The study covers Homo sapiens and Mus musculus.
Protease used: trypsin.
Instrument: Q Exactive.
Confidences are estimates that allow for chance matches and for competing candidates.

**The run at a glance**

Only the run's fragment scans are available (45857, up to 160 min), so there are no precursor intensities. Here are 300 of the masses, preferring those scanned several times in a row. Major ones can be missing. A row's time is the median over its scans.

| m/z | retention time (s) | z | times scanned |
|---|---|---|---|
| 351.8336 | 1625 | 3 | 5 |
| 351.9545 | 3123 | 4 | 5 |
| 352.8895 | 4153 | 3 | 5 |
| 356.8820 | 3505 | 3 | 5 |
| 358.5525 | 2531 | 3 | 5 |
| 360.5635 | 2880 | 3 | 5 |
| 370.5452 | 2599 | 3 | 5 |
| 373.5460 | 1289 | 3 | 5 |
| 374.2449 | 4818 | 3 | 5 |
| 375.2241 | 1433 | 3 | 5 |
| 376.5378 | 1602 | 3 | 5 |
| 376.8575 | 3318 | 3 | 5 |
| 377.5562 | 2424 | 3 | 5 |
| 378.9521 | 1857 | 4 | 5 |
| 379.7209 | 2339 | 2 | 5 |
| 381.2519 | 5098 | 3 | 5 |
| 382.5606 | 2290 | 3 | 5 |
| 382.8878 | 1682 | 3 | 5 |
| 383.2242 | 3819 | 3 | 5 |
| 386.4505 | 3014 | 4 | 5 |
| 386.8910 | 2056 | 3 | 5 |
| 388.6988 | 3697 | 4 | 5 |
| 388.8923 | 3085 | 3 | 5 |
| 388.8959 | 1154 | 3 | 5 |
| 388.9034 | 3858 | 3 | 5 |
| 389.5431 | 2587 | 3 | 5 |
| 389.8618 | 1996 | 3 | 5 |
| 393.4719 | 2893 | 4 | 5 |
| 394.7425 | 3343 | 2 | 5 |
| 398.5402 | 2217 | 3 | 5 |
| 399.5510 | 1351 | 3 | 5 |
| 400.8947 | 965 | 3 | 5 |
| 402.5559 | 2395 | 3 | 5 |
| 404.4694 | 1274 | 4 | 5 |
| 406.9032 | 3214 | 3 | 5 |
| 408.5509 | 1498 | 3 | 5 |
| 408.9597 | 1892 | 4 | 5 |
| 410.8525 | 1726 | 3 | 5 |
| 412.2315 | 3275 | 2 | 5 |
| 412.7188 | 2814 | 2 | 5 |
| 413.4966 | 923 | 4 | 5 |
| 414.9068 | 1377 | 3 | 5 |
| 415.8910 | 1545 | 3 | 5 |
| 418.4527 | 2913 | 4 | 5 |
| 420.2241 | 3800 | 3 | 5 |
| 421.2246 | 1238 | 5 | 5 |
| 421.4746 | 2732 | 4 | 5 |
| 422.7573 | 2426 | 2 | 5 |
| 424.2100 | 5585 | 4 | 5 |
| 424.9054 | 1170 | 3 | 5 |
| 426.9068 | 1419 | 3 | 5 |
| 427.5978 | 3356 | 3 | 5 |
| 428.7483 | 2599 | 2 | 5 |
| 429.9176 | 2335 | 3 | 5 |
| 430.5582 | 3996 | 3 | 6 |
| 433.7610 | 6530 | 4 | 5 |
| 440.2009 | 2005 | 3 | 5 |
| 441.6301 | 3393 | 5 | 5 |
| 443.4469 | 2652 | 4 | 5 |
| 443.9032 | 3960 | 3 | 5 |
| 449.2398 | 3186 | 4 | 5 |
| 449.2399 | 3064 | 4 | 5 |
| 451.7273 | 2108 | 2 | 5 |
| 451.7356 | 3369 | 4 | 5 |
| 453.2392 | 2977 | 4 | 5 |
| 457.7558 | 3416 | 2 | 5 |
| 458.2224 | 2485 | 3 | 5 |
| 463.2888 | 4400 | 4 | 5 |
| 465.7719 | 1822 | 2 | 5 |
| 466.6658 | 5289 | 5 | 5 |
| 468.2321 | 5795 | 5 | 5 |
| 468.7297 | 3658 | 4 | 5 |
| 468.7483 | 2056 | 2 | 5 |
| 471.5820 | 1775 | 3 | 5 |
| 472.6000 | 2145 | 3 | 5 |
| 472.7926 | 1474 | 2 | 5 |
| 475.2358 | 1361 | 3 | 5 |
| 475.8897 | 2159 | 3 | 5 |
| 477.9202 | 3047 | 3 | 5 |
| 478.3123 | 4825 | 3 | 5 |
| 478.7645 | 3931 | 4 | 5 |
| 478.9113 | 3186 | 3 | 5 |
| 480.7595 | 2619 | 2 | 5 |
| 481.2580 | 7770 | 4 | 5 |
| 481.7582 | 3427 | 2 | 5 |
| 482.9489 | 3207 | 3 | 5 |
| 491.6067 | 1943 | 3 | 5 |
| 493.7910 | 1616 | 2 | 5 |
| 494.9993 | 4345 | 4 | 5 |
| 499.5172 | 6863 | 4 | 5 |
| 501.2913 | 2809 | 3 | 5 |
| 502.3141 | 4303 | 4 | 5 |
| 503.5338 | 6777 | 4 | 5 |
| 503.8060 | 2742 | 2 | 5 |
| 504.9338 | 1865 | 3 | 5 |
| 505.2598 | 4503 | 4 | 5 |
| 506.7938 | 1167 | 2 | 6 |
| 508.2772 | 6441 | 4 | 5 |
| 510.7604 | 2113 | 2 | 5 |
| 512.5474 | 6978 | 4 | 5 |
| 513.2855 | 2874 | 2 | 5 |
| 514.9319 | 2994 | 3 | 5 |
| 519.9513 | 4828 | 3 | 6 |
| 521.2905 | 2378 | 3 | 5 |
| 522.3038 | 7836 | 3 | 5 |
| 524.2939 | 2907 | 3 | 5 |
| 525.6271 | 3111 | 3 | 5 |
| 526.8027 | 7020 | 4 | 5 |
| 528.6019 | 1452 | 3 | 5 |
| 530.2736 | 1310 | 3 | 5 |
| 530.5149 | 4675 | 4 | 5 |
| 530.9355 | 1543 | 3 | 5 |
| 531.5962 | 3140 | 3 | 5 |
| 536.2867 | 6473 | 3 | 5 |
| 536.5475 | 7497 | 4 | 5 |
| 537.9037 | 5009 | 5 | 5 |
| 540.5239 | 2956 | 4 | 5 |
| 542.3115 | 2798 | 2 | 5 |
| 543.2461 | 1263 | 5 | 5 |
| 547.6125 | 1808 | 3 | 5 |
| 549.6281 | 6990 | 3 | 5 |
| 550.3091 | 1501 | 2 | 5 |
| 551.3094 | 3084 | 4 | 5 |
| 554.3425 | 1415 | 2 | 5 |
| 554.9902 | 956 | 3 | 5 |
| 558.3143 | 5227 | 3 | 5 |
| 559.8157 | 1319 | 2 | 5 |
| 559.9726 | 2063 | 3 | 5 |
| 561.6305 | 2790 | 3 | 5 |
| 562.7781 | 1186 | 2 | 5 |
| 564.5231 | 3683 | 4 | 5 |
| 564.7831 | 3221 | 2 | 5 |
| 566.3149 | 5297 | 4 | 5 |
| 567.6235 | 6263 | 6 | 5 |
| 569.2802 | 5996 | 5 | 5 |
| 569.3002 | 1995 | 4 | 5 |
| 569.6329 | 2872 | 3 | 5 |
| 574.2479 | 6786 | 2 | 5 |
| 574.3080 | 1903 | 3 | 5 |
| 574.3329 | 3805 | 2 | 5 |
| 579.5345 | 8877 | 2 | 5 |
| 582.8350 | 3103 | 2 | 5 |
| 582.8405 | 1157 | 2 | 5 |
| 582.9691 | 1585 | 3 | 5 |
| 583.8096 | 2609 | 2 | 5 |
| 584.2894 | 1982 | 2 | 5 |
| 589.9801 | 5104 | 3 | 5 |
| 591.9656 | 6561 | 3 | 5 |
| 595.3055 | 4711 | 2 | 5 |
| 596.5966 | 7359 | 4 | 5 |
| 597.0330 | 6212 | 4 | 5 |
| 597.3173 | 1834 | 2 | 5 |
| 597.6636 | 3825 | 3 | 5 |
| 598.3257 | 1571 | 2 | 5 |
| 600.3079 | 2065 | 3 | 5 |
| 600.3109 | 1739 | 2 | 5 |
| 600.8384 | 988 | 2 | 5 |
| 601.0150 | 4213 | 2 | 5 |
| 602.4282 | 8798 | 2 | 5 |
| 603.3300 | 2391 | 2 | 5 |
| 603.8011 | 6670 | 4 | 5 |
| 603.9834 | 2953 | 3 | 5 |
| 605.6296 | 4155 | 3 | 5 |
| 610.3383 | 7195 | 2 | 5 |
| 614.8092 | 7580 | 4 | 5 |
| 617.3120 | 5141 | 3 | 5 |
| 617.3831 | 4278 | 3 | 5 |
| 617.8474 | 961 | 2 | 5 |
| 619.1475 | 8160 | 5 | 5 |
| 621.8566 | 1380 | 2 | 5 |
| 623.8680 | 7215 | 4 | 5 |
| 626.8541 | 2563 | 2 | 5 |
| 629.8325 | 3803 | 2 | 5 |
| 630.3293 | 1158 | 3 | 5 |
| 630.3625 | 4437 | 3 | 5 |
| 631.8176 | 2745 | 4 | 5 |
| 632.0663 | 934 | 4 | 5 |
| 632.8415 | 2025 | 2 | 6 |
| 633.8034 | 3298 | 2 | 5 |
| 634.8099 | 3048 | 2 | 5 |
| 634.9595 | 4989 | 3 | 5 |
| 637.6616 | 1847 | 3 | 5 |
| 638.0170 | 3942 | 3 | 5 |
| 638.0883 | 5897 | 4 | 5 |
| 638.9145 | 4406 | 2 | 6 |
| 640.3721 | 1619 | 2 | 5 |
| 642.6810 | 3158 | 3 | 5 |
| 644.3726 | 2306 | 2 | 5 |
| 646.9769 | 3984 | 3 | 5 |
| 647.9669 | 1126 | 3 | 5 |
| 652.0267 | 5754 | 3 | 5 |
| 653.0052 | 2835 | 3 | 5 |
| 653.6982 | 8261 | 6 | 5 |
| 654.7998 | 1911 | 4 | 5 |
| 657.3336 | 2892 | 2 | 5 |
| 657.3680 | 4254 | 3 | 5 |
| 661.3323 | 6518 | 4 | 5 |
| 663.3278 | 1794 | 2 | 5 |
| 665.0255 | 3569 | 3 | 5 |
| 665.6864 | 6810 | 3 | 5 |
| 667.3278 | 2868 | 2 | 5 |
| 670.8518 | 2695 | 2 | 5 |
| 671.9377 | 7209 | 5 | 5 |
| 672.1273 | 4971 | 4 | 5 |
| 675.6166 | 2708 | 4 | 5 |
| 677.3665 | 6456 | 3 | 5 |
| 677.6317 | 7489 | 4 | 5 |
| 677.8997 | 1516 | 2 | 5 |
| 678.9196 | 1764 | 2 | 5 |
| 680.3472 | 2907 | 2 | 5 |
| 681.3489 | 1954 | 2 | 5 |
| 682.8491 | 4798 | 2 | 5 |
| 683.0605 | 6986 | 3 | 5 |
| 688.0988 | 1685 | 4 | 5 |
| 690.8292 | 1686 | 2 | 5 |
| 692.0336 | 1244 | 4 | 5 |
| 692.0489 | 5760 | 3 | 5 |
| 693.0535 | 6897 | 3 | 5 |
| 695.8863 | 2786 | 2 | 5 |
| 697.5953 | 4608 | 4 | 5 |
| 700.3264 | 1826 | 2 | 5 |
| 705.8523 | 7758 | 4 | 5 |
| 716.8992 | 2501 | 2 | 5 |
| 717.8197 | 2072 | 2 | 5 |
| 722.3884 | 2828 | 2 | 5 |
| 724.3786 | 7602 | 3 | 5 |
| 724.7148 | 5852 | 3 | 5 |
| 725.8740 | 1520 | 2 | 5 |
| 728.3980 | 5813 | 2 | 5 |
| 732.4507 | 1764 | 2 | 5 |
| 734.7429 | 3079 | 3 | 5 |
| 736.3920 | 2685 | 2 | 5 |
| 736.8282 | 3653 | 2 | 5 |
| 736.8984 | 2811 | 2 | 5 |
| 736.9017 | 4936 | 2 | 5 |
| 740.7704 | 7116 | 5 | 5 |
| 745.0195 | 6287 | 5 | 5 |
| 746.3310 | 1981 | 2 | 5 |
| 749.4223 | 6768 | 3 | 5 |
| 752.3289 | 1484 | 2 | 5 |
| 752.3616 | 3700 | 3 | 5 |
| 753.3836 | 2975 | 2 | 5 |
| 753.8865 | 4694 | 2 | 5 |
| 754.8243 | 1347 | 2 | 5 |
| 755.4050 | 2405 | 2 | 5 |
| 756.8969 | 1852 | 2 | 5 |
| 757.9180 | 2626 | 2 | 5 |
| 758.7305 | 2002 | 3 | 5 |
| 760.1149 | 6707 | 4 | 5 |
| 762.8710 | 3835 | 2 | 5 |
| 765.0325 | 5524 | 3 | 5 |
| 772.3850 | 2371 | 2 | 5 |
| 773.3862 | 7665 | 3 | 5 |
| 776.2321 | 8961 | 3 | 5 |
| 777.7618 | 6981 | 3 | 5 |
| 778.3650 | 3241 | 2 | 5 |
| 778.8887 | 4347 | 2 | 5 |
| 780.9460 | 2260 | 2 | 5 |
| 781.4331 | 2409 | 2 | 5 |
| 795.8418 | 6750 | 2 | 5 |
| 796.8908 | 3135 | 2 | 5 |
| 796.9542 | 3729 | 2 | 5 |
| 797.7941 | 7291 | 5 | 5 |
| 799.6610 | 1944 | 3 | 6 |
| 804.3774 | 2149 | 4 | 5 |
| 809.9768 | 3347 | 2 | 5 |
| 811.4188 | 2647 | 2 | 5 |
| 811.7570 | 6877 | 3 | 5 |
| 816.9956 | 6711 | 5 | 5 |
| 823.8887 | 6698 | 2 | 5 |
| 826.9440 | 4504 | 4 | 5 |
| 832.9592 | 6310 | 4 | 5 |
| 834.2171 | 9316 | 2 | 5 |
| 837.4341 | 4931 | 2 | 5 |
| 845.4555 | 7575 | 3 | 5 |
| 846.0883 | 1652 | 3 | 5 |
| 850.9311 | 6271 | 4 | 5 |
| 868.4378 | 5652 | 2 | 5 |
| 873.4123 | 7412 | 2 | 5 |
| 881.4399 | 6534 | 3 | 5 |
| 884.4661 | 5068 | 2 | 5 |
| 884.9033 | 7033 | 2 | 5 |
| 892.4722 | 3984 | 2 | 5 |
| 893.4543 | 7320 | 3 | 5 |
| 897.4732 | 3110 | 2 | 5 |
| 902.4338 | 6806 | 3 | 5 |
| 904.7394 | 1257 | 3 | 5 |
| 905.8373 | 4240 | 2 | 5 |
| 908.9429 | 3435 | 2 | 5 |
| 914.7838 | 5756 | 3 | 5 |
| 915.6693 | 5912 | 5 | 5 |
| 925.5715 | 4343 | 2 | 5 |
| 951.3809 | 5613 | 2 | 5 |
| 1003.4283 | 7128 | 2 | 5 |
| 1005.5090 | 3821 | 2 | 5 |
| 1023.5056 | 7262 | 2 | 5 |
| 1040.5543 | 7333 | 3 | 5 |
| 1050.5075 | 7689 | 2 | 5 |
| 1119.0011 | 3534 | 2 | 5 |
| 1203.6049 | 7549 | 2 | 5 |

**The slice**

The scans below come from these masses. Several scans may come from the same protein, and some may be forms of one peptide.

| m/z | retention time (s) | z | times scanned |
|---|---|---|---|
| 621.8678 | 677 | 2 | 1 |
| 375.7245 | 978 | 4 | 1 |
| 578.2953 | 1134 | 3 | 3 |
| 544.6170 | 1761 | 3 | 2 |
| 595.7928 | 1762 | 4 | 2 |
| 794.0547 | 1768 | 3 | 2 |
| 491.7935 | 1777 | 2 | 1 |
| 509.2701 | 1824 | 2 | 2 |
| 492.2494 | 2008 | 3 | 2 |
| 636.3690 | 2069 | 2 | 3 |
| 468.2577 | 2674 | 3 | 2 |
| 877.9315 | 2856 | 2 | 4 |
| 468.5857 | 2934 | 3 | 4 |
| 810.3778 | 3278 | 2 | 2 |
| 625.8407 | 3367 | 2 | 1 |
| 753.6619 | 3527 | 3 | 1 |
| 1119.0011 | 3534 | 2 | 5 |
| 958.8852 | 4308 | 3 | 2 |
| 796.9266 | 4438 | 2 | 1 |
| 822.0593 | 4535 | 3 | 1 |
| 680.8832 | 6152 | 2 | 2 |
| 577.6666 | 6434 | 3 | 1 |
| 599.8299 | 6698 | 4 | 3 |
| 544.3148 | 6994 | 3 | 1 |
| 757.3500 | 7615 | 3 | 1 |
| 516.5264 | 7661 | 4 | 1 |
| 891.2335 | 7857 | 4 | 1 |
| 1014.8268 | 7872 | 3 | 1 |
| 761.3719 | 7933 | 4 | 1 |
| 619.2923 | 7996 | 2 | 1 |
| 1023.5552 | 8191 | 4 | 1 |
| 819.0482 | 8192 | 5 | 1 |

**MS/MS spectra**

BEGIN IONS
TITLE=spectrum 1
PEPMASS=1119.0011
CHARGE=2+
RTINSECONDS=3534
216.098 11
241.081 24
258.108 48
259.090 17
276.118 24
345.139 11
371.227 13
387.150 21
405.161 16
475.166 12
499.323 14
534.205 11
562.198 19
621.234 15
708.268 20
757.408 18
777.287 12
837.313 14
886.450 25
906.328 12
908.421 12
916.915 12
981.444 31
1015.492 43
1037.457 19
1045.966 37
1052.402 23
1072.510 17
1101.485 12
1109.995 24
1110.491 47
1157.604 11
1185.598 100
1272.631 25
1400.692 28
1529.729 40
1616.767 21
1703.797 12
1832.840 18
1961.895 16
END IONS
Ions assigned: y2 276.12, y3 405.16, y4 534.21, y5 621.23, y6 708.27, y7 837.31, y9 1052.40, b3 371.23, b4 499.32, b6 757.41, b7 886.45, b8 1015.49, b9 1072.51, b10 1185.60, b11 1272.63, b12 1400.69, b13 1529.73, b14 1616.77, b15 1703.80, b16 1832.84, b16(2+) 916.92, b17 1961.90, b17(2+) 981.44, b18(2+) 1045.97, y2-H2O 258.11, y2-NH3 259.09, y3-H2O 387.15, b18-NH3(2+) 1037.46, a10 1157.60, p-H2O(2+) 1110.00, p-NH3(2+) 1110.49, SQ internal 216.10, SQE internal 345.14, SEEE internal 475.17
Match: KLEKEEEEGISQESSEEEQ (prob. 99%)
Source protein: High mobility group protein HMG-I/HMG-Y (HMGA1, P17096)

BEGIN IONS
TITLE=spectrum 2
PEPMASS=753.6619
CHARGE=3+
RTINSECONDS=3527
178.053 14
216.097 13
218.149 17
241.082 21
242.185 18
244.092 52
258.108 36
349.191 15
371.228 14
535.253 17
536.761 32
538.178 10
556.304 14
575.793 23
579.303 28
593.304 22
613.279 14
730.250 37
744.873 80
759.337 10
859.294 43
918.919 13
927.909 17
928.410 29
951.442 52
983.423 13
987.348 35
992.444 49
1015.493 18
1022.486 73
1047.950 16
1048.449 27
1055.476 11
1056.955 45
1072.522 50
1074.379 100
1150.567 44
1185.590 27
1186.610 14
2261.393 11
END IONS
Relative to scan 1, the neutral mass is about 21.98 Da heavier. Recurring here: that scan's b3, b8, b9 and b10. Shifted by that mass, divided by the ion's charge: that scan's b16(2+) to 927.91, b17(2+) to 992.44, b18(2+) to 1056.96, y6 to 730.25, y7 to 859.29.
Ions assigned: y6 730.25, y7 859.29, y8 987.35, y9 1074.38, b2 242.19, b3 371.23, b8 1015.49, b9 1072.52, b9(2+) 536.76, b10 1185.59, b10(2+) 593.30, b16(2+) 927.91, b17(2+) 992.44, b18(2+) 1056.96, y2-H2O 258.11, y4-H2O 538.18, b9-NH3 1055.48, b16-H2O(2+) 918.92, b17-H2O(2+) 983.42, b18-H2O(2+) 1047.95, b18-NH3(2+) 1048.45, SQ internal 216.10, b16(2+) 13C 928.41
Match: KLEKEEEEGISQESSEEEQ + a sodium ion in place of a proton (+21.982 Da) (site open) (prob. 90%)
Source protein: High mobility group protein HMG-I/HMG-Y (HMGA1, P17096)

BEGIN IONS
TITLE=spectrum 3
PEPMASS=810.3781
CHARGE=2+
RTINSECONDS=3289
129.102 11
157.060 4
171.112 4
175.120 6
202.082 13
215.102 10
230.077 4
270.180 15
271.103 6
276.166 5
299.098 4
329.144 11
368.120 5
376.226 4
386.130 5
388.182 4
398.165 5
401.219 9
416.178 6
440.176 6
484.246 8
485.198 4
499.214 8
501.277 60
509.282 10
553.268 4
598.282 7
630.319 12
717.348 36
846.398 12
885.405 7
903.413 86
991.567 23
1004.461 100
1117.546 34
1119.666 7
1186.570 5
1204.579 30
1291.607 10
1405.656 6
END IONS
Ions assigned: y1 175.12, y2 276.17, y4 501.28, y5 630.32, y7 846.40, y9 1004.46, y10 1117.55, y11 1204.58, y12 1291.61, y13 1405.66, b2 215.10, b3 329.14, b4 416.18, b7 717.35, b9 903.41, y4-NH3 484.25, y11-H2O 1186.57, b4-H2O 398.17, b5-H2O 485.20, b6-H2O 598.28, a4 388.18, NS internal 202.08, DN internal 230.08
Match: VDNSSLTGESEPQTR (prob. 99%)
Source protein: Sodium/potassium-transporting ATPase subunit alpha-1 (ATP1A1, P05023) (or a close relative)
Probable co-eluting peptide: GLVMVKPGSIKPHQK (2+), giving b2 171.11, b3 270.18, b4 401.22, y4 509.28, y9 991.57, y10 1119.67

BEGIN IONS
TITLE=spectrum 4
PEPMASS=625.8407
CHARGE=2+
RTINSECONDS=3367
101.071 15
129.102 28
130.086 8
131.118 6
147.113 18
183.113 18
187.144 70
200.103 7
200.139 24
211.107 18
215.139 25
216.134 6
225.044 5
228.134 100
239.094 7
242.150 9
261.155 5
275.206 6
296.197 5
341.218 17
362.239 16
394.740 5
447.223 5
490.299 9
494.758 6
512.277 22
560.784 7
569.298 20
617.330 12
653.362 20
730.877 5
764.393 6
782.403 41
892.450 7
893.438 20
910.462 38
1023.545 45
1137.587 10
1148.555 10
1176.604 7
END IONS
Ions assigned: y1 147.11, y2 275.21, y3 362.24, y4 490.30, y5 653.36, y6 782.40, y7 910.46, y8 1023.55, y8(2+) 512.28, y9 1137.59, y9(2+) 569.30, b2 228.13, b3 341.22, y1-H2O 129.10, y1-NH3 130.09, y6-H2O 764.39, y7-H2O 892.45, y7-NH3 893.44, y7-NH3(2+) 447.22, y9-NH3(2+) 560.78, b2-NH3 211.11, a2 200.14, p-NH3(2+) 617.33, SK internal 216.13, LQ internal 242.15, imm Q 101.07
Match: LNLQEYQSKK (prob. 99%)
Source protein: Succinate--CoA ligase [GDP-forming] subunit beta, mitochondrial (SUCLG2, Q96I99)

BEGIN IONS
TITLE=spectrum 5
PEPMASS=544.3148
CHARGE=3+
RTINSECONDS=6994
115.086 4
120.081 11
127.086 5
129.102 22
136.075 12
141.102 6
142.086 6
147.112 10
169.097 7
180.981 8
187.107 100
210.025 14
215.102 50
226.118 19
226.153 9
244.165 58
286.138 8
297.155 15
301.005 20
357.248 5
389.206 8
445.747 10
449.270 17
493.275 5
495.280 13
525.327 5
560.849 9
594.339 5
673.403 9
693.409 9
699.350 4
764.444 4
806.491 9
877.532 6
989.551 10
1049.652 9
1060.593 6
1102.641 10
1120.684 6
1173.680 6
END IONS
Ions assigned: y1 147.11, y2 244.17, y3 357.25, y9 1049.65, y9(2+) 525.33, y10 1120.68, y10(2+) 560.85, y12(2+) 673.40, y12(3+) 449.27, b2 215.10, b3 286.14, y1-H2O 129.10, y2-H2O 226.15, a2 187.11, AP-CO internal 141.10, AP internal 169.10, PQ internal 226.12, APQ internal 297.16, PQAPV internal 493.28, PVHFL internal 594.34, PVHFLV internal 693.41, imm F 120.08
Match: DVAPQAPVHFLVIPK (prob. 99%)
Source protein: Adenosine 5'-monophosphoramidase HINT2 (HINT2, Q9BX68)

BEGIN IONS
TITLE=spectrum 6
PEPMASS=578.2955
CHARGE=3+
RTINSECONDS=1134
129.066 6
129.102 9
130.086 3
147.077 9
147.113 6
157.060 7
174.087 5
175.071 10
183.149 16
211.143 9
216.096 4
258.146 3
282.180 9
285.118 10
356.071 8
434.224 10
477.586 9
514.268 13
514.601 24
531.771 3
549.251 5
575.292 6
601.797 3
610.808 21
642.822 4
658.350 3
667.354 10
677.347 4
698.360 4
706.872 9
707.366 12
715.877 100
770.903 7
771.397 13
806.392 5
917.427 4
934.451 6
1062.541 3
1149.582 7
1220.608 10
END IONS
Ions assigned: y1 147.11, y4 434.22, y5 549.25, y6 677.35, y7 806.39, y8 934.45, y9 1062.54, y9(2+) 531.77, y10 1149.58, y10(2+) 575.29, y11 1220.61, y11(2+) 610.81, y12(2+) 667.35, y13(2+) 715.88, y13(3+) 477.59, b2 175.07, y1-H2O 129.10, y1-NH3 130.09, y2-H2O 258.15, y8-NH3 917.43, y11-H2O(2+) 601.80, y12-H2O(2+) 658.35, y13-H2O(2+) 706.87, y13-NH3(2+) 707.37, y14-H2O(2+) 770.90, y14-NH3(2+) 771.40, b2-H2O 157.06, b3-H2O 285.12, a2 147.08, PL-CO internal 183.15, PL internal 211.14, SQ internal 216.10, PLA internal 282.18
Match: SSQPLASKQEKDGTEK (prob. 99%)
Source protein: High mobility group protein HMG-I/HMG-Y (HMGA1, P17096)

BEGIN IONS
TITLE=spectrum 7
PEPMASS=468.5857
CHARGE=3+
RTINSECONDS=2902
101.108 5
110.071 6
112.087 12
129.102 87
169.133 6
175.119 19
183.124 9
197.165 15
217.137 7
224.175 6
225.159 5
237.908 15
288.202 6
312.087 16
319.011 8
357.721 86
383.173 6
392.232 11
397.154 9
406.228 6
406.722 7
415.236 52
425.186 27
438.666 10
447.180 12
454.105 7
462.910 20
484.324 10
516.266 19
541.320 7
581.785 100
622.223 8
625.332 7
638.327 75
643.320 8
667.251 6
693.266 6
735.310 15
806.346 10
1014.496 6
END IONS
Ions assigned: y1 175.12, y6(2+) 357.72, y7(2+) 415.24, y9(2+) 516.27, y10(2+) 581.79, y11(2+) 638.33, y4-NH3 541.32, y7-NH3(2+) 406.72, y9-NH3 1014.50, b2-H2O 224.18, b2-NH3 225.16, a1 101.11, p-NH3(3+) 462.91, imm R-NH3 112.09
Match: KLMSDN[Deamidated]GVRVQR (prob. 99%)
Source protein: Succinate--CoA ligase [GDP-forming] subunit beta, mitochondrial (SUCLG2, Q96I99)

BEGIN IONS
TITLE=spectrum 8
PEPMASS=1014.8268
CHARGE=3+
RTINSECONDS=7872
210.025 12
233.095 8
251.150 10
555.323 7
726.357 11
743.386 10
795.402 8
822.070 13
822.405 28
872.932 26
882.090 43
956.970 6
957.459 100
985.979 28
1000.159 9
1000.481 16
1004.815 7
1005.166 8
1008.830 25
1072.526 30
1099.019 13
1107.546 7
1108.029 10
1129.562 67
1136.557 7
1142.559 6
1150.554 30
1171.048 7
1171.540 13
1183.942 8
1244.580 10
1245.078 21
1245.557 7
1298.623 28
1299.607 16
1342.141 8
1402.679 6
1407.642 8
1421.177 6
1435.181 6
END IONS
Ions assigned: y6 743.39, y9 1072.53, y11 1298.62, y15(2+) 957.46, y18(2+) 1099.02, y20(2+) 1171.05, y21(2+) 1244.58, b5 555.32, b11 1129.56, b13 1402.68, b15(2+) 872.93, b17(2+) 985.98, b20(2+) 1150.55, y6-NH3 726.36, p-H2O(3+) 1008.83, TM internal 233.10, y20(2+) 13C 1171.54, y21(2+) 13C 1245.08
Match: VLADRFGSPADSWWRPEPTMPPTSWR (prob. 90%)
Source protein: ATP-dependent RNA helicase DHX30 (DHX30, Q7L2E3)

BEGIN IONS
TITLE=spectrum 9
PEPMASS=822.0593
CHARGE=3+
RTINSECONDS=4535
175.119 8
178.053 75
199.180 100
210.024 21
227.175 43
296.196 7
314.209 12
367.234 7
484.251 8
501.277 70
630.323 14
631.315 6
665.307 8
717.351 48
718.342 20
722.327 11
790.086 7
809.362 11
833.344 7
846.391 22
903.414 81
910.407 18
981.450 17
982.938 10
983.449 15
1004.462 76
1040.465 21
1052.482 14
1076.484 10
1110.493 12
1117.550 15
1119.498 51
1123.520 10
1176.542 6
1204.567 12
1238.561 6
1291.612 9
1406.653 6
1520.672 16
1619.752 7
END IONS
Relative to scan 3, the neutral mass is about 844.41 Da heavier. The peaks in common include that scan's y1, y4, y5, y7, y9, y10, y11 and y12.
Ions assigned: y1 175.12, y4 501.28, y5 630.32, y6 717.35, y7 846.39, y8 903.41, y9 1004.46, y10 1117.55, y11 1204.57, y12 1291.61, y14 1520.67, y15 1619.75, y19(2+) 1040.47, y21(2+) 1119.50, b2 227.18, b3 314.21, y4-NH3 484.25, y21-H2O(2+) 1110.49, b3-H2O 296.20, b4-H2O 367.23, b13-H2O(2+) 665.31, a2 199.18
Match: IISAN[Deamidated]GC[Carbamidomethyl]KVDNSSLTGESEPQTR (prob. 80%); IISANGC[Carbamidomethyl]KVDN[Deamidated]SSLTGESEPQTR (prob. 5%); something unlisted (prob. 15%)
Source protein: Sodium/potassium-transporting ATPase subunit alpha-1 (ATP1A1, P05023)

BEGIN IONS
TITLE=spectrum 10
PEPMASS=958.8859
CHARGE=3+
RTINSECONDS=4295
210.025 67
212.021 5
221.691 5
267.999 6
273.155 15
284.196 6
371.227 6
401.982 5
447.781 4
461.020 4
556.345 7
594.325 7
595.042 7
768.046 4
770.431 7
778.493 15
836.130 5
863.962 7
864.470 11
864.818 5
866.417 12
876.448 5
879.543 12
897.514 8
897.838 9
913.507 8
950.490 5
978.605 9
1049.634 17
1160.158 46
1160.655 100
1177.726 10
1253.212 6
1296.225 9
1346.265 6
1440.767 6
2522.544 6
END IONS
Ions assigned: y7 778.49, y8 879.54, y9 978.61, y10 1049.63, y11 1177.73, y23(2+) 1160.16, y26(2+) 1296.23, y27(3+) 897.51, b3 284.20, b4 371.23, b6 556.35, b16 1440.77, b19(2+) 913.51, SGK internal 273.16, y23(2+) 13C 1160.66
Match: ALVSGKPAESSAVAATEKKAVTPAPPIKR (prob. 90%)
Source protein: NADH dehydrogenase [ubiquinone] 1 alpha subcomplex subunit 7 (NDUFA7, O95182)

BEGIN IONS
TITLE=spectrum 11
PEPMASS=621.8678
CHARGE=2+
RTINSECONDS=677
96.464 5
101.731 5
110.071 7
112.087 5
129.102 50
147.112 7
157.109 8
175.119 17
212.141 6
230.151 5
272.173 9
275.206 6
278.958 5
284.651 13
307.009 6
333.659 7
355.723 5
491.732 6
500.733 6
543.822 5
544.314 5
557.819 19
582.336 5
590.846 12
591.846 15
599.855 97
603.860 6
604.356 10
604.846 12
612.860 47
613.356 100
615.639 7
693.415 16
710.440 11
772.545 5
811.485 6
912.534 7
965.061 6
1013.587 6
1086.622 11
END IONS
Ions assigned: y1 175.12, y2 272.17, y6 710.44, y6(2+) 355.72, y7 811.49, y8 912.53, y9 1013.59, y10(2+) 557.82, b2 230.15, y1-H2O 157.11, y6-NH3 693.42, b2-H2O 212.14, p-H2O(2+) 612.86, p-NH3(2+) 613.36, imm R-NH3 112.09
Match: KTTTTPGRKPR (prob. 99%)
Source protein: High mobility group protein HMG-I/HMG-Y (HMGA1, P17096)

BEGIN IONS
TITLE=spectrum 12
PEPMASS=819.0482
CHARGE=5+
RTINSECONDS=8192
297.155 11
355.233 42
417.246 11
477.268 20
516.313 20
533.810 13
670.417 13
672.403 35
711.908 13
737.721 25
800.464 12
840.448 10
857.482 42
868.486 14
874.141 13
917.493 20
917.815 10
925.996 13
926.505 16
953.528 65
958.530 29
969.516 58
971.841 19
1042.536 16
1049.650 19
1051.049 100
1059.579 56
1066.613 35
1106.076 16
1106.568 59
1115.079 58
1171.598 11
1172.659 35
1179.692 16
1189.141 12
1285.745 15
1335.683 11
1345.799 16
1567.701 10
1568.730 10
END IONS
Ions assigned: y9 1049.65, y12 1345.80, y23(3+) 874.14, b6 670.42, b9 953.53, b9(2+) 477.27, b10 1066.61, b10(2+) 533.81, b11 1179.69, APQ internal 297.16
Match: ILDKSLPADILYEDQQCLVFRDVAPQAPVHFLVIPK (prob. 60%); something unlisted (prob. 40%)
Source protein: Adenosine 5'-monophosphoramidase HINT2 (HINT2, Q9BX68), if the peptide is right

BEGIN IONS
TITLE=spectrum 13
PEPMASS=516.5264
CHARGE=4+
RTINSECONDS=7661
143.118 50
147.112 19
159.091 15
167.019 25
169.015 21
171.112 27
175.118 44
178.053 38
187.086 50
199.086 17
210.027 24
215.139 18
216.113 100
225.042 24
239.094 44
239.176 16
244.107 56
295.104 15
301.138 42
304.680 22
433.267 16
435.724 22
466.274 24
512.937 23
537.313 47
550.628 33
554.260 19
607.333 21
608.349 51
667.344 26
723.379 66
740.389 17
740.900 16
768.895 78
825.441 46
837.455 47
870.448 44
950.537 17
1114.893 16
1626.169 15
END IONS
Ions assigned: y1 175.12, y3 466.27, y4 537.31, y5 608.35, y5(2+) 304.68, y6 723.38, y7 870.45, y7(2+) 435.72, y12(2+) 740.39, y13(2+) 768.90, y13(3+) 512.94, y14(2+) 825.44, y14(3+) 550.63, y16(3+) 607.33, b2 244.11, a2 216.11, GL-CO internal 143.12, GL internal 171.11, imm W 159.09
Match: GWGLLGPRNELFDAAKYR (prob. 99%)
Source protein: ATP-dependent RNA helicase DHX30 (DHX30, Q7L2E3)

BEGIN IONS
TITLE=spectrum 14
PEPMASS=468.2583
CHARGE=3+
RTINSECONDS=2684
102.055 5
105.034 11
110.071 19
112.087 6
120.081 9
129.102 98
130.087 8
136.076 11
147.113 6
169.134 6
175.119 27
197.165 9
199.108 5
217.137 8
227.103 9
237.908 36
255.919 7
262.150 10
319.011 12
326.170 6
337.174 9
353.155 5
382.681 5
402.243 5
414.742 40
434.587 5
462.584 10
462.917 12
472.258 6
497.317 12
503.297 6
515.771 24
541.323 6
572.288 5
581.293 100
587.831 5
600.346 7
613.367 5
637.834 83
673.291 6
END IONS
Relative to scan 7, this peptide measures about 0.98 Da lighter. Shared peaks include that scan's y1. Moved by the same mass, divided by the ion's charge: scan 7's y7(2+) to 414.74, y9(2+) to 515.77, y10(2+) to 581.29, y11(2+) to 637.83.
Ions assigned: y1 175.12, y3 402.24, y7(2+) 414.74, y8(2+) 472.26, y9(2+) 515.77, y10(2+) 581.29, y11(2+) 637.83, y4-NH3 541.32, y10-H2O(2+) 572.29, p-NH3(3+) 462.58, imm R-NH3 112.09, p-NH3(3+) 13C 462.92
Match: KLMSDNGVRVQR (prob. 99%)
Source protein: Succinate--CoA ligase [GDP-forming] subunit beta, mitochondrial (SUCLG2, Q96I99)

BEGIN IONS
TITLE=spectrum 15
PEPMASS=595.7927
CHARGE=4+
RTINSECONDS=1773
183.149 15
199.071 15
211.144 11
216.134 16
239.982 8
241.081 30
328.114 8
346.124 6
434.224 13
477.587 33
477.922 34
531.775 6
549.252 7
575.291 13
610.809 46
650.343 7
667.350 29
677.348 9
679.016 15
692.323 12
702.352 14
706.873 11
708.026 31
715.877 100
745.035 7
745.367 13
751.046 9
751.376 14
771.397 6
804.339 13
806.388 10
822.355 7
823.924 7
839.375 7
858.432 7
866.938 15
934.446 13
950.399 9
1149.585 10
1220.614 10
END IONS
Against scan 6, this peptide measures about 647.28 Da heavier. Shared peaks include scan 6's y8, y9(2+), y10(2+), y11, y11(2+), y12(2+), y13(2+) and y13(3+). Shifted by that mass: scan 6's b2 to 822.36 (b8 here).
Ions assigned: y4 434.22, y5 549.25, y6 677.35, y7 806.39, y8 934.45, y9(2+) 531.78, y10(2+) 575.29, y11 1220.61, y11(2+) 610.81, y12(2+) 667.35, y13(2+) 715.88, y13(3+) 477.59, y16(2+) 866.94, y19(3+) 679.02, y20(3+) 708.03, y21(3+) 751.05, b3 346.12, b8 822.36, b9 950.40, y13-H2O(2+) 706.87, y14-NH3(2+) 771.40, y16-NH3(2+) 858.43, b2-H2O 241.08, b3-H2O 328.11, b8-H2O 804.34, PL-CO internal 183.15, PL internal 211.14, SK internal 216.13, y13(3+) 13C 477.92, y21(3+) 13C 751.38
Match: [Acetyl]-SESSSKSSQPLASKQEKDGTEK (prob. 99%)
Source protein: High mobility group protein HMG-I/HMG-Y (HMGA1, P17096)

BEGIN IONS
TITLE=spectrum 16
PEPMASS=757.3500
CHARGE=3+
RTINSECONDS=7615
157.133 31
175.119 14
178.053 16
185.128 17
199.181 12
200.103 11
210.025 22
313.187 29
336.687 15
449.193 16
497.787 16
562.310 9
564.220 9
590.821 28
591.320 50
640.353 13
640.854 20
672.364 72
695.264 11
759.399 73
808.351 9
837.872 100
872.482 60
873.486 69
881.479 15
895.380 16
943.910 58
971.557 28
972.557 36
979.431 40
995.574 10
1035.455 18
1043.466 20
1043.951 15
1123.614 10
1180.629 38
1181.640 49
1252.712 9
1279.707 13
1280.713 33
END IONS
Ions assigned: y1 175.12, y3 449.19, y4 564.22, y5 695.26, y6 808.35, y7 895.38, y13(2+) 837.87, y15(2+) 943.91, y16(2+) 979.43, y17(2+) 1043.47, b2 185.13, b3 313.19, a2 157.13
Match: ALQAPDPTRDYFSLMDC[Carbamidomethyl]NR (prob. 99%)
Source protein: Iron-sulfur cluster co-chaperone protein HscB (HSCB, Q8IWL3)

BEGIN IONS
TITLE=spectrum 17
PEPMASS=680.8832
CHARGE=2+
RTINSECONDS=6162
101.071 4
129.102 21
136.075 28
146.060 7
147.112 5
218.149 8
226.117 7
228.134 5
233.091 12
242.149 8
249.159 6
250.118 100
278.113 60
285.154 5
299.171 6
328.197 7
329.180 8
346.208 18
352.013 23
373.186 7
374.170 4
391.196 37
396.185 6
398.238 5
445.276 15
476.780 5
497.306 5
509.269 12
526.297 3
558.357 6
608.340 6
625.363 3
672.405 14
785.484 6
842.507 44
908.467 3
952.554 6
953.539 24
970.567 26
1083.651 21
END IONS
Ions assigned: y1 147.11, y2 218.15, y3 346.21, y4 445.28, y5 558.36, y6 672.41, y7 785.48, y8 842.51, y9 970.57, y10 1083.65, b2 278.11, b3 391.20, y1-H2O 129.10, y3-H2O 328.20, y3-NH3 329.18, y9-NH3 953.54, b3-H2O 373.19, b3-NH3 374.17, a2 250.12, IN internal 228.13, IQ internal 242.15, GIN internal 285.15, IQG internal 299.17, GINL internal 398.24, imm Q 101.07, imm Y 136.08
Match: NYIQGINLVQAK (prob. 99%)
Source protein: Large ribosomal subunit protein bL12m (MRPL12, P52815)

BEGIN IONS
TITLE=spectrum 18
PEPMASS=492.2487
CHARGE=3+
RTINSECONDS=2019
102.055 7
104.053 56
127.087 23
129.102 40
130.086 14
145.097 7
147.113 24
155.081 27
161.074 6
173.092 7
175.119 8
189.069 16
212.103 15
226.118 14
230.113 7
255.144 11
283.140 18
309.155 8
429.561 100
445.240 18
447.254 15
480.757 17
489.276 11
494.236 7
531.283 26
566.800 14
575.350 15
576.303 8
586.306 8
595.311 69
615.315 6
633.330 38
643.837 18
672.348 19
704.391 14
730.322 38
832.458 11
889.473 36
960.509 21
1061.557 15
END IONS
Ions assigned: y1 147.11, y4 447.25, y5 575.35, y6 704.39, y8 832.46, y9 889.47, y9(2+) 445.24, y10 960.51, y10(2+) 480.76, y11 1061.56, y11(2+) 531.28, y12(2+) 566.80, y13(2+) 595.31, y14(2+) 643.84, y14(3+) 429.56, y15(2+) 672.35, b2 189.07, y1-H2O 129.10, y1-NH3 130.09, y13-H2O(2+) 586.31, a2 161.07, GP-CO internal 127.09, AT-CO internal 145.10, GP internal 155.08, AT internal 173.09, GPG internal 212.10, PGA internal 226.12, GAT internal 230.11, GPGA internal 283.14, imm E 102.06, imm M 104.05
Match: MGPGATAGGAEKSNVK (prob. 99%)
Source protein: Ras-related protein Rab-1A (RAB1A, P62820)

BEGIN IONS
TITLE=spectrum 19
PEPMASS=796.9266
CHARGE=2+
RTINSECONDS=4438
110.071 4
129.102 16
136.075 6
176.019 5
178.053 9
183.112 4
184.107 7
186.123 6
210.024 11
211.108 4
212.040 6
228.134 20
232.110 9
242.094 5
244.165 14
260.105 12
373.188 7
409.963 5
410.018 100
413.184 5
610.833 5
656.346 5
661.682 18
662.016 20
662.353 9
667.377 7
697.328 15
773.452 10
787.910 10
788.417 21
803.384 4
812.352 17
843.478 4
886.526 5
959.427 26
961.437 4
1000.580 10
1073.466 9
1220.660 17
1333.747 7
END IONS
Ions assigned: y2 244.17, y7 773.45, y8 886.53, y9 1000.58, y11 1220.66, y11(2+) 610.83, y12 1333.75, y12(2+) 667.38, b2 260.11, b3 373.19, y1-H2O 129.10, b2-H2O 242.09, b4-NH3 413.18, b7-NH3 803.38, a2 232.11, p-H2O(2+) 787.91, p-NH3(2+) 788.42, imm Y 136.08
Match: QMIGYNLATKQTPK (prob. 90%)
Source protein: Succinate--CoA ligase [GDP-forming] subunit beta, mitochondrial (SUCLG2, Q96I99)

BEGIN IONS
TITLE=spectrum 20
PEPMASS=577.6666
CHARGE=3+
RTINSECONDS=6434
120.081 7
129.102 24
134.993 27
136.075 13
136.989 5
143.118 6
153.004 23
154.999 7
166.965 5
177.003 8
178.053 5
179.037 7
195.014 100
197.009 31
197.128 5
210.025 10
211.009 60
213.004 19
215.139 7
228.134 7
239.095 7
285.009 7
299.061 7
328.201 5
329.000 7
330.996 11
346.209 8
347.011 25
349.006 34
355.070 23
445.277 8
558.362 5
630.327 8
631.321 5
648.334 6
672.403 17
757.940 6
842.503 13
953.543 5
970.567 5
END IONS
Relative to scan 17, the neutral mass is about 370.23 Da heavier. Shared peaks include scan 17's y3, y4, y5, y6, y8 and y9. Moved by the same mass: that scan's b2 to 648.33 (b5 here).
Ions assigned: y3 346.21, y4 445.28, y5 558.36, y6 672.40, y8 842.50, y9 970.57, b5 648.33, y1-H2O 129.10, y3-H2O 328.20, y9-NH3 953.54, b5-H2O 630.33, a2 215.14, imm Y 136.08
Match: EIKNYIQGINLVQAK (prob. 99%)
Source protein: Large ribosomal subunit protein bL12m (MRPL12, P52815)

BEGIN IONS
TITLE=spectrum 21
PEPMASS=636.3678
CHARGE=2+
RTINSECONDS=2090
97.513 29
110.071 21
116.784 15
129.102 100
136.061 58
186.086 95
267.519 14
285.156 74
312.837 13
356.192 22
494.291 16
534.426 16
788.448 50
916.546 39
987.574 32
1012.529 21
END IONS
Ions assigned: y7 788.45, y8 916.55, y9 987.57, y9(2+) 494.29, b2 186.09, b3 285.16, b4 356.19, b10 1012.53, y1-H2O 129.10
Match: ANVAKAEAEKIK (prob. 90%)
Source protein: Large ribosomal subunit protein bL12m (MRPL12, P52815)

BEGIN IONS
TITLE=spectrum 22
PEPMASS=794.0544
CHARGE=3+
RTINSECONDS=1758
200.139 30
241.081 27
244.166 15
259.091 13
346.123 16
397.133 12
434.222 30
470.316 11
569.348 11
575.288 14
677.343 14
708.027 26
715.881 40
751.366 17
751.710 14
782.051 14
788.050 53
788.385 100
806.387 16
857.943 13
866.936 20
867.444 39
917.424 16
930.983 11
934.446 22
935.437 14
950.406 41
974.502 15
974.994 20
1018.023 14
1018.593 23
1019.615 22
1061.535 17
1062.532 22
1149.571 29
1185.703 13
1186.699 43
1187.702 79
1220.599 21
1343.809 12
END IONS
The same neutral mass as scan 15, at another charge and at about the same time. The peaks in common include that scan's y6, y7, y8, y10(2+), y11, y13(2+), y16(2+) and y20(3+).
Ions assigned: y4 434.22, y6 677.34, y7 806.39, y8 934.45, y9 1062.53, y10 1149.57, y10(2+) 575.29, y11 1220.60, y13(2+) 715.88, y16(2+) 866.94, y17(2+) 930.98, y18(2+) 974.50, y19(2+) 1018.02, y20(2+) 1061.54, y20(3+) 708.03, b2 259.09, b3 346.12, b9 950.41, y8-NH3 917.42, b2-H2O 241.08, p-H2O(3+) 788.05, p-NH3(3+) 788.39, y16(2+) 13C 867.44
Match: [Acetyl]-SESSSKSSQPLASKQEKDGTEK (prob. 99%)
Source protein: High mobility group protein HMG-I/HMG-Y (HMGA1, P17096)

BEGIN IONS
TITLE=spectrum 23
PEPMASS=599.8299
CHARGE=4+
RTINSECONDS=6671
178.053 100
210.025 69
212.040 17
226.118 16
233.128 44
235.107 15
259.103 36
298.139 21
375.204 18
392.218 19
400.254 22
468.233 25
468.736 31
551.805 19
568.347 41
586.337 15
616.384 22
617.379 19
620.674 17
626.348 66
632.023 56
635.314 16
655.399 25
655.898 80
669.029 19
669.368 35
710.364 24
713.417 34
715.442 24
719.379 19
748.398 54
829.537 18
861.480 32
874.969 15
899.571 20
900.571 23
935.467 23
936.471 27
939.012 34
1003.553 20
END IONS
Ions assigned: y3 392.22, y5 635.31, b4 400.25, b6 568.35, b17(2+) 939.01, b17(3+) 626.35, b18(3+) 669.03, b18(3+) 13C 669.37
Match: KAVTPAPPIKRWELSSDQPYL (prob. 90%)
Source protein: NADH dehydrogenase [ubiquinone] 1 alpha subcomplex subunit 7 (NDUFA7, O95182)
Probable co-eluting peptide: YRDTVLLPQTSFPMK (3+), giving y3 375.20, b6 748.40, b7 861.48, y8 935.47

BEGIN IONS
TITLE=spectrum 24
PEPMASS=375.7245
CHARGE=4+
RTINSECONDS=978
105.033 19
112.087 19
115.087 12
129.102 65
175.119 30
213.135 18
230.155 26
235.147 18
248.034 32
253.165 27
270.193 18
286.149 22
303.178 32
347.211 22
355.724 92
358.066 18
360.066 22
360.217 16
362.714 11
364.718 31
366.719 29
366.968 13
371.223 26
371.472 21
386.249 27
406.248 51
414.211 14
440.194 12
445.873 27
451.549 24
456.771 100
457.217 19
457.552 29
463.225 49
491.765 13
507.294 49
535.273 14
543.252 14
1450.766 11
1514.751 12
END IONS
Ions assigned: y1 175.12, y6(2+) 355.72, y7(2+) 406.25, y8(2+) 456.77, y9(2+) 507.29, b3 386.25, y6-NH3(2+) 347.21, b4-H2O(2+) 235.15, p-H2O(4+) 371.22, p-NH3(4+) 371.47, imm R-NH3 112.09
Match: TRKTTTTPGRKPR (prob. 99%)
Source protein: High mobility group protein HMG-I/HMG-Y (HMGA1, P17096)

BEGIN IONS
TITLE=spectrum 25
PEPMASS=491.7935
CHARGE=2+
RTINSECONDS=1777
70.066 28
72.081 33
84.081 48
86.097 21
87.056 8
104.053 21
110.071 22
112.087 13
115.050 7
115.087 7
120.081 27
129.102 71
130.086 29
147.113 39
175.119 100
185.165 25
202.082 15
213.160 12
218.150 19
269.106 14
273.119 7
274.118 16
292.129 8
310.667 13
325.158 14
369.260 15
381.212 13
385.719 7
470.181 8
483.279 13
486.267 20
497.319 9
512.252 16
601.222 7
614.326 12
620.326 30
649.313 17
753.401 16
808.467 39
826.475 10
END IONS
Ions assigned: y1 175.12, y4 486.27, y5 614.33, y6(2+) 385.72, b2 213.16, b3 369.26, b4 497.32, b7 808.47, y2-NH3 273.12, y6-NH3 753.40, a2 185.17, p-NH3(2+) 483.28, imm P 70.07, imm V 72.08, imm L/I 86.10, imm R-NH3 112.09
Match: VLRQPVDR (prob. 98%)
Source protein: Amine oxidase [flavin-containing] B (MAOB, P27338)
Probable co-eluting peptide: GGSMHMYAK (2+), giving b2 115.05, y1 147.11, b3 202.08, y2 218.15, y3 381.21, b5 470.18, y4 512.25, b6 601.22, y5 649.31

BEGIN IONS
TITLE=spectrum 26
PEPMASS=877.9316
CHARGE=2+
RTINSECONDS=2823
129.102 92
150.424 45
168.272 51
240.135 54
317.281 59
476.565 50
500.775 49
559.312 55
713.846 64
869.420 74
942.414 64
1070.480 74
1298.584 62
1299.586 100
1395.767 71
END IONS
Ions assigned: y7 869.42, y9 1070.48, y1-H2O 129.10
Match: KLQM[Oxidation]APNSYTAQC[Carbamidomethyl]VK (prob. 60%); something unlisted (prob. 40%)
Source protein: Putative protein FAM47D (FAM47DP, A6NHR8), if the peptide is right

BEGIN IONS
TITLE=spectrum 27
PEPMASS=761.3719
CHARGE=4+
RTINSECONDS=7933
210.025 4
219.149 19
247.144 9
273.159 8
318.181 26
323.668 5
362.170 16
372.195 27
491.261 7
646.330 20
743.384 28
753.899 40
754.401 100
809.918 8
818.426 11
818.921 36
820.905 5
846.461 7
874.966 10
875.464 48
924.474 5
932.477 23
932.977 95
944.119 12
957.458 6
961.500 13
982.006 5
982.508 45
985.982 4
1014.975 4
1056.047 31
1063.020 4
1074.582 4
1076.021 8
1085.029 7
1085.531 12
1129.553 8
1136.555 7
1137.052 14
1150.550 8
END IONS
The same neutral mass as scan 8, at another charge. The peaks in common include that scan's b11, b17(2+), b20(2+), y6 and y15(2+).
Ions assigned: y5 646.33, y5(2+) 323.67, y6 743.38, y6(2+) 372.20, y13(2+) 820.91, y15(2+) 957.46, y16(2+) 1014.98, y24(3+) 944.12, b11 1129.55, b17(2+) 985.98, b19(2+) 1085.03, b20(2+) 1150.55, b19-H2O(2+) 1076.02, b19(2+) 13C 1085.53
Match: VLADRFGSPADSWWRPEPTMPPTSWR (prob. 90%)
Source protein: ATP-dependent RNA helicase DHX30 (DHX30, Q7L2E3)

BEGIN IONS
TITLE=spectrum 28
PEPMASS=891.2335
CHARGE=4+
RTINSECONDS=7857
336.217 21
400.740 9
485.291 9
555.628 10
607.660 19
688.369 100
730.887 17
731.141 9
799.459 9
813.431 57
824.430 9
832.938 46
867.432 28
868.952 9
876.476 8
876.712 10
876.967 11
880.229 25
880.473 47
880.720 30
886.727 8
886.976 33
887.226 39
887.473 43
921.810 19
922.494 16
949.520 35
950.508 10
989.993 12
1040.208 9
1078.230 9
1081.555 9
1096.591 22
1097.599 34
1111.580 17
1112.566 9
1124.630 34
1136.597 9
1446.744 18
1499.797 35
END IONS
Ions assigned: y6(2+) 336.22, y7(2+) 400.74, y15(2+) 832.94, y15(3+) 555.63, y16(3+) 607.66, y18(3+) 688.37, y21(3+) 813.43, y24(3+) 921.81, b7 799.46, b10 1124.63, b13 1499.80, b16(2+) 949.52, y15-NH3(2+) 824.43, p-H2O(4+) 886.73, p-NH3(4+) 886.98, p-NH3(4+) 13C 887.23, p-NH3(4+) 13C2 887.47
Match: VLTLSERPLDFLDLERPPTTPQNEEIRAVGR (prob. 60%); something unlisted (prob. 40%)
Source protein: Mitochondrial fission factor (MFF, Q9GZY8), if the peptide is right

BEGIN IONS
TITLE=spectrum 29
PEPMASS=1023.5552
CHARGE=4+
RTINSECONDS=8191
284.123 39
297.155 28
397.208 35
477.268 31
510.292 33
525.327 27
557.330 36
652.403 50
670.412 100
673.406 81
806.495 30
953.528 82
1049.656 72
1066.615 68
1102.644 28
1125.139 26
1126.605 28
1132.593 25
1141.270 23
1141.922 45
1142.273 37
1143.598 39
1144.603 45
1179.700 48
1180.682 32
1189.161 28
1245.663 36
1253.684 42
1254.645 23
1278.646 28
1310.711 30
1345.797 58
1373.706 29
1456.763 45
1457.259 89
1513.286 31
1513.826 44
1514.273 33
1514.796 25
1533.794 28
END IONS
Compared with scan 5, the neutral mass is about 2460.27 Da heavier. The peaks in common include scan 5's y9, y9(2+) and y12(2+).
Ions assigned: y9 1049.66, y9(2+) 525.33, y12 1345.80, y12(2+) 673.41, y20(2+) 1125.14, y21(2+) 1189.16, y23(2+) 1310.71, y25(2+) 1456.76, y26(2+) 1513.29, y30(3+) 1141.27, b5 557.33, b6 670.41, b9 953.53, b9(2+) 477.27, b10 1066.62, b11 1179.70, b24(2+) 1373.71, b33(3+) 1245.66, b6-H2O 652.40, PAD internal 284.12, APQ internal 297.16, LPAD internal 397.21, PADIL internal 510.29, y25(2+) 13C 1457.26
Match: ILDKSLPADILYEDQQCLVFRDVAPQAPVHFLVIPK (prob. 90%)
Source protein: Adenosine 5'-monophosphoramidase HINT2 (HINT2, Q9BX68)

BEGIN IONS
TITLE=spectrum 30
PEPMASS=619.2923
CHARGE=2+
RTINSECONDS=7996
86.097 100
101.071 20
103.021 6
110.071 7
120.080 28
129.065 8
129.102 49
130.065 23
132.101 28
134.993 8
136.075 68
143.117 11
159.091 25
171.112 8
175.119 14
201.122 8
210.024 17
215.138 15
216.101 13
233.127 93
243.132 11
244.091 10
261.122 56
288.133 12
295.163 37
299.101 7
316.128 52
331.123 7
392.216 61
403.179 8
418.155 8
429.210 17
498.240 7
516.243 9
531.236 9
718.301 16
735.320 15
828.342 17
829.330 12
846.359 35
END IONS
Ions assigned: y1 132.10, y2 295.16, y3 392.22, b2 316.13, b3 429.21, b4 516.24, b6 718.30, b7 846.36, b7-H2O 828.34, b7-NH3 829.33, a2 288.13, LS internal 201.12, EL-CO internal 215.14, PY-CO internal 233.13, EL internal 243.13, DQ internal 244.09, PY internal 261.12, SDQ internal 331.12, LSSD internal 403.18, SSDQ internal 418.16, imm L/I 86.10, imm Q 101.07, imm Y 136.08, imm W 159.09
Match: WELSSDQPYL (prob. 99%)
Source protein: NADH dehydrogenase [ubiquinone] 1 alpha subcomplex subunit 7 (NDUFA7, O95182)

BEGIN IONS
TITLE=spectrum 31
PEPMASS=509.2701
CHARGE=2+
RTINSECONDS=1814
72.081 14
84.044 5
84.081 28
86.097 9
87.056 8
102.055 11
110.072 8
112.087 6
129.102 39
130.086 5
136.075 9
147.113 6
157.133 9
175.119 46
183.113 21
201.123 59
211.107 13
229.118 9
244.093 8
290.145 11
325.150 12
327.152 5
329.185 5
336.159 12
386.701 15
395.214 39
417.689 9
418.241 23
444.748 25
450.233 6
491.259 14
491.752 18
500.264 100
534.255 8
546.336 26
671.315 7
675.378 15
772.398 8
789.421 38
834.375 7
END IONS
Ions assigned: y1 175.12, y2 290.15, y3 418.24, y4 546.34, y5 675.38, y5-H2O(2+) 329.19, b3-H2O 325.15, p-H2O(2+) 500.26, imm E-H2O 84.04, imm K-NH3 84.08, imm E 102.06, imm R-NH3 112.09
Match: DGK[Acetyl]EKKDR (prob. 75%); [Acetyl]-DGKEKKDR (prob. 20%)
Source protein: RNA-binding protein 6 (RBM6, P78332)

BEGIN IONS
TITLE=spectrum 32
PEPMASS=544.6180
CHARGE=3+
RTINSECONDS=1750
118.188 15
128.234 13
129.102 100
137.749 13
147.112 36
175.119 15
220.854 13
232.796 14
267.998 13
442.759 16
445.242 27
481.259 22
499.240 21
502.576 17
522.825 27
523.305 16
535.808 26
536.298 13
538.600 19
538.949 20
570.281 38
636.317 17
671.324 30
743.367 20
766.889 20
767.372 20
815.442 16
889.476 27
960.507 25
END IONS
Ions assigned: y1 147.11, y9 889.48, y9(2+) 445.24, y10 960.51, b5 499.24, b6 570.28, b7 671.32, b14(2+) 636.32, y1-H2O 129.10, p-NH3(3+) 538.60
Match: RMGPGATAGGAEKSNVK selected as M+1 (prob. 90%)
Source protein: Ras-related protein Rab-1A (RAB1A, P62820)

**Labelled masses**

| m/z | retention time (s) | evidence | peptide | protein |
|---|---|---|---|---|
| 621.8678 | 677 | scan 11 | KTTTTPGRKPR | HMGA1 |
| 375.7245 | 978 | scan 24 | TRKTTTTPGRKPR | HMGA1 |
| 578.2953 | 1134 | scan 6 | SSQPLASKQEKDGTEK | HMGA1 |
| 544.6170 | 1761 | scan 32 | RMGPGATAGGAEKSNVK selected as M+1 | RAB1A |
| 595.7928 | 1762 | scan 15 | [Acetyl]-SESSSKSSQPLASKQEKDGTEK | HMGA1 |
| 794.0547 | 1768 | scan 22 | [Acetyl]-SESSSKSSQPLASKQEKDGTEK | HMGA1 |
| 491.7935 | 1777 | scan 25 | VLRQPVDR | MAOB |
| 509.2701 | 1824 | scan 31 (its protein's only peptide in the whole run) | DGK[Acetyl]EKKDR (site uncertain) | RBM6 (rests on one peptide) |
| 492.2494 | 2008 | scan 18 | MGPGATAGGAEKSNVK | RAB1A |
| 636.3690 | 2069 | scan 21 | ANVAKAEAEKIK | MRPL12 |
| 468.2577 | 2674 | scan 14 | KLMSDNGVRVQR | SUCLG2 |
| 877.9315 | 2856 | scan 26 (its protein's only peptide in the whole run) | KLQM[Oxidation]APNSYTAQC[Carbamidomethyl]VK (uncertain) | FAM47DP, if the peptide is right (rests on one peptide) |
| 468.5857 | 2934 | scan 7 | KLMSDN[Deamidated]GVRVQR | SUCLG2 |
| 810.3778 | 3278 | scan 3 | VDNSSLTGESEPQTR | ATP1A1 (or a close relative) |
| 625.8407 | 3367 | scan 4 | LNLQEYQSKK | SUCLG2 |
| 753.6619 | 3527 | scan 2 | KLEKEEEEGISQESSEEEQ and a sodium ion in place of a proton (+21.982 Da), position not fixed by the fragments | HMGA1 |
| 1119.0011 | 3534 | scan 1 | KLEKEEEEGISQESSEEEQ | HMGA1 |
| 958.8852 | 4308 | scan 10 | ALVSGKPAESSAVAATEKKAVTPAPPIKR | NDUFA7 |
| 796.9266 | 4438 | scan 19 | QMIGYNLATKQTPK | SUCLG2 |
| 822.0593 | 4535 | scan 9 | IISAN[Deamidated]GC[Carbamidomethyl]KVDNSSLTGESEPQTR (site uncertain) | ATP1A1 |
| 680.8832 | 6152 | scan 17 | NYIQGINLVQAK | MRPL12 |
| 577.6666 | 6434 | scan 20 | EIKNYIQGINLVQAK | MRPL12 |
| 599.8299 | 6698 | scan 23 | KAVTPAPPIKRWELSSDQPYL | NDUFA7 |
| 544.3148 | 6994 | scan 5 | DVAPQAPVHFLVIPK | HINT2 |
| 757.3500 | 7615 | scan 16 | ALQAPDPTRDYFSLMDC[Carbamidomethyl]NR | HSCB |
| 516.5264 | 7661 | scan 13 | GWGLLGPRNELFDAAKYR | DHX30 |
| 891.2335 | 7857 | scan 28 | VLTLSERPLDFLDLERPPTTPQNEEIRAVGR (uncertain) | MFF, if the peptide is right |
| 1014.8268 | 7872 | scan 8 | VLADRFGSPADSWWRPEPTMPPTSWR | DHX30 |
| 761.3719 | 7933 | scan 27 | VLADRFGSPADSWWRPEPTMPPTSWR | DHX30 |
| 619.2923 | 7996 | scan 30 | WELSSDQPYL | NDUFA7 |
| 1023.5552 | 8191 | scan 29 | ILDKSLPADILYEDQQCLVFRDVAPQAPVHFLVIPK | HINT2 |
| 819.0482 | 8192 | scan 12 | ILDKSLPADILYEDQQCLVFRDVAPQAPVHFLVIPK (uncertain) | HINT2, if the peptide is right |

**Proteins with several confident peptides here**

- Scans 1, 2, 6, 11, 15, 22 and 24: 5 peptides of High mobility group protein HMG-I/HMG-Y (HMGA1, P17096). These scans cover residues 2-23, 72-84 and 89-107 of its 107 residues.
- Scans 3 and 9: 2 peptides of Sodium/potassium-transporting ATPase subunit alpha-1 (ATP1A1, P05023). These scans cover residues 205-227 of its 1023 residues. 1 of the peptides could also come from a close relative.
- Scans 4, 7, 14 and 19: 3 peptides of Succinate--CoA ligase [GDP-forming] subunit beta, mitochondrial (SUCLG2, Q96I99). These scans cover residues 38-58 and 119-132 of its 432 residues.
- Scans 5 and 29: 2 peptides of Adenosine 5'-monophosphoramidase HINT2 (HINT2, Q9BX68). These scans cover residues 59-94 of its 163 residues. Scan 12 may belong here too.
- Scans 8, 13 and 27: 2 peptides of ATP-dependent RNA helicase DHX30 (DHX30, Q7L2E3). These scans cover residues 123-166 of its 1194 residues.
- Scans 10, 23 and 30: 3 peptides of NADH dehydrogenase [ubiquinone] 1 alpha subcomplex subunit 7 (NDUFA7, O95182). These scans cover residues 75-113 of its 113 residues.
- Scans 17, 20 and 21: 3 peptides of Large ribosomal subunit protein bL12m (MRPL12, P52815). These scans cover residues 148-162 and 174-185 of its 198 residues.
- Scans 18 and 32: 2 peptides of Ras-related protein Rab-1A (RAB1A, P62820). These scans cover residues 175-191 of its 205 residues.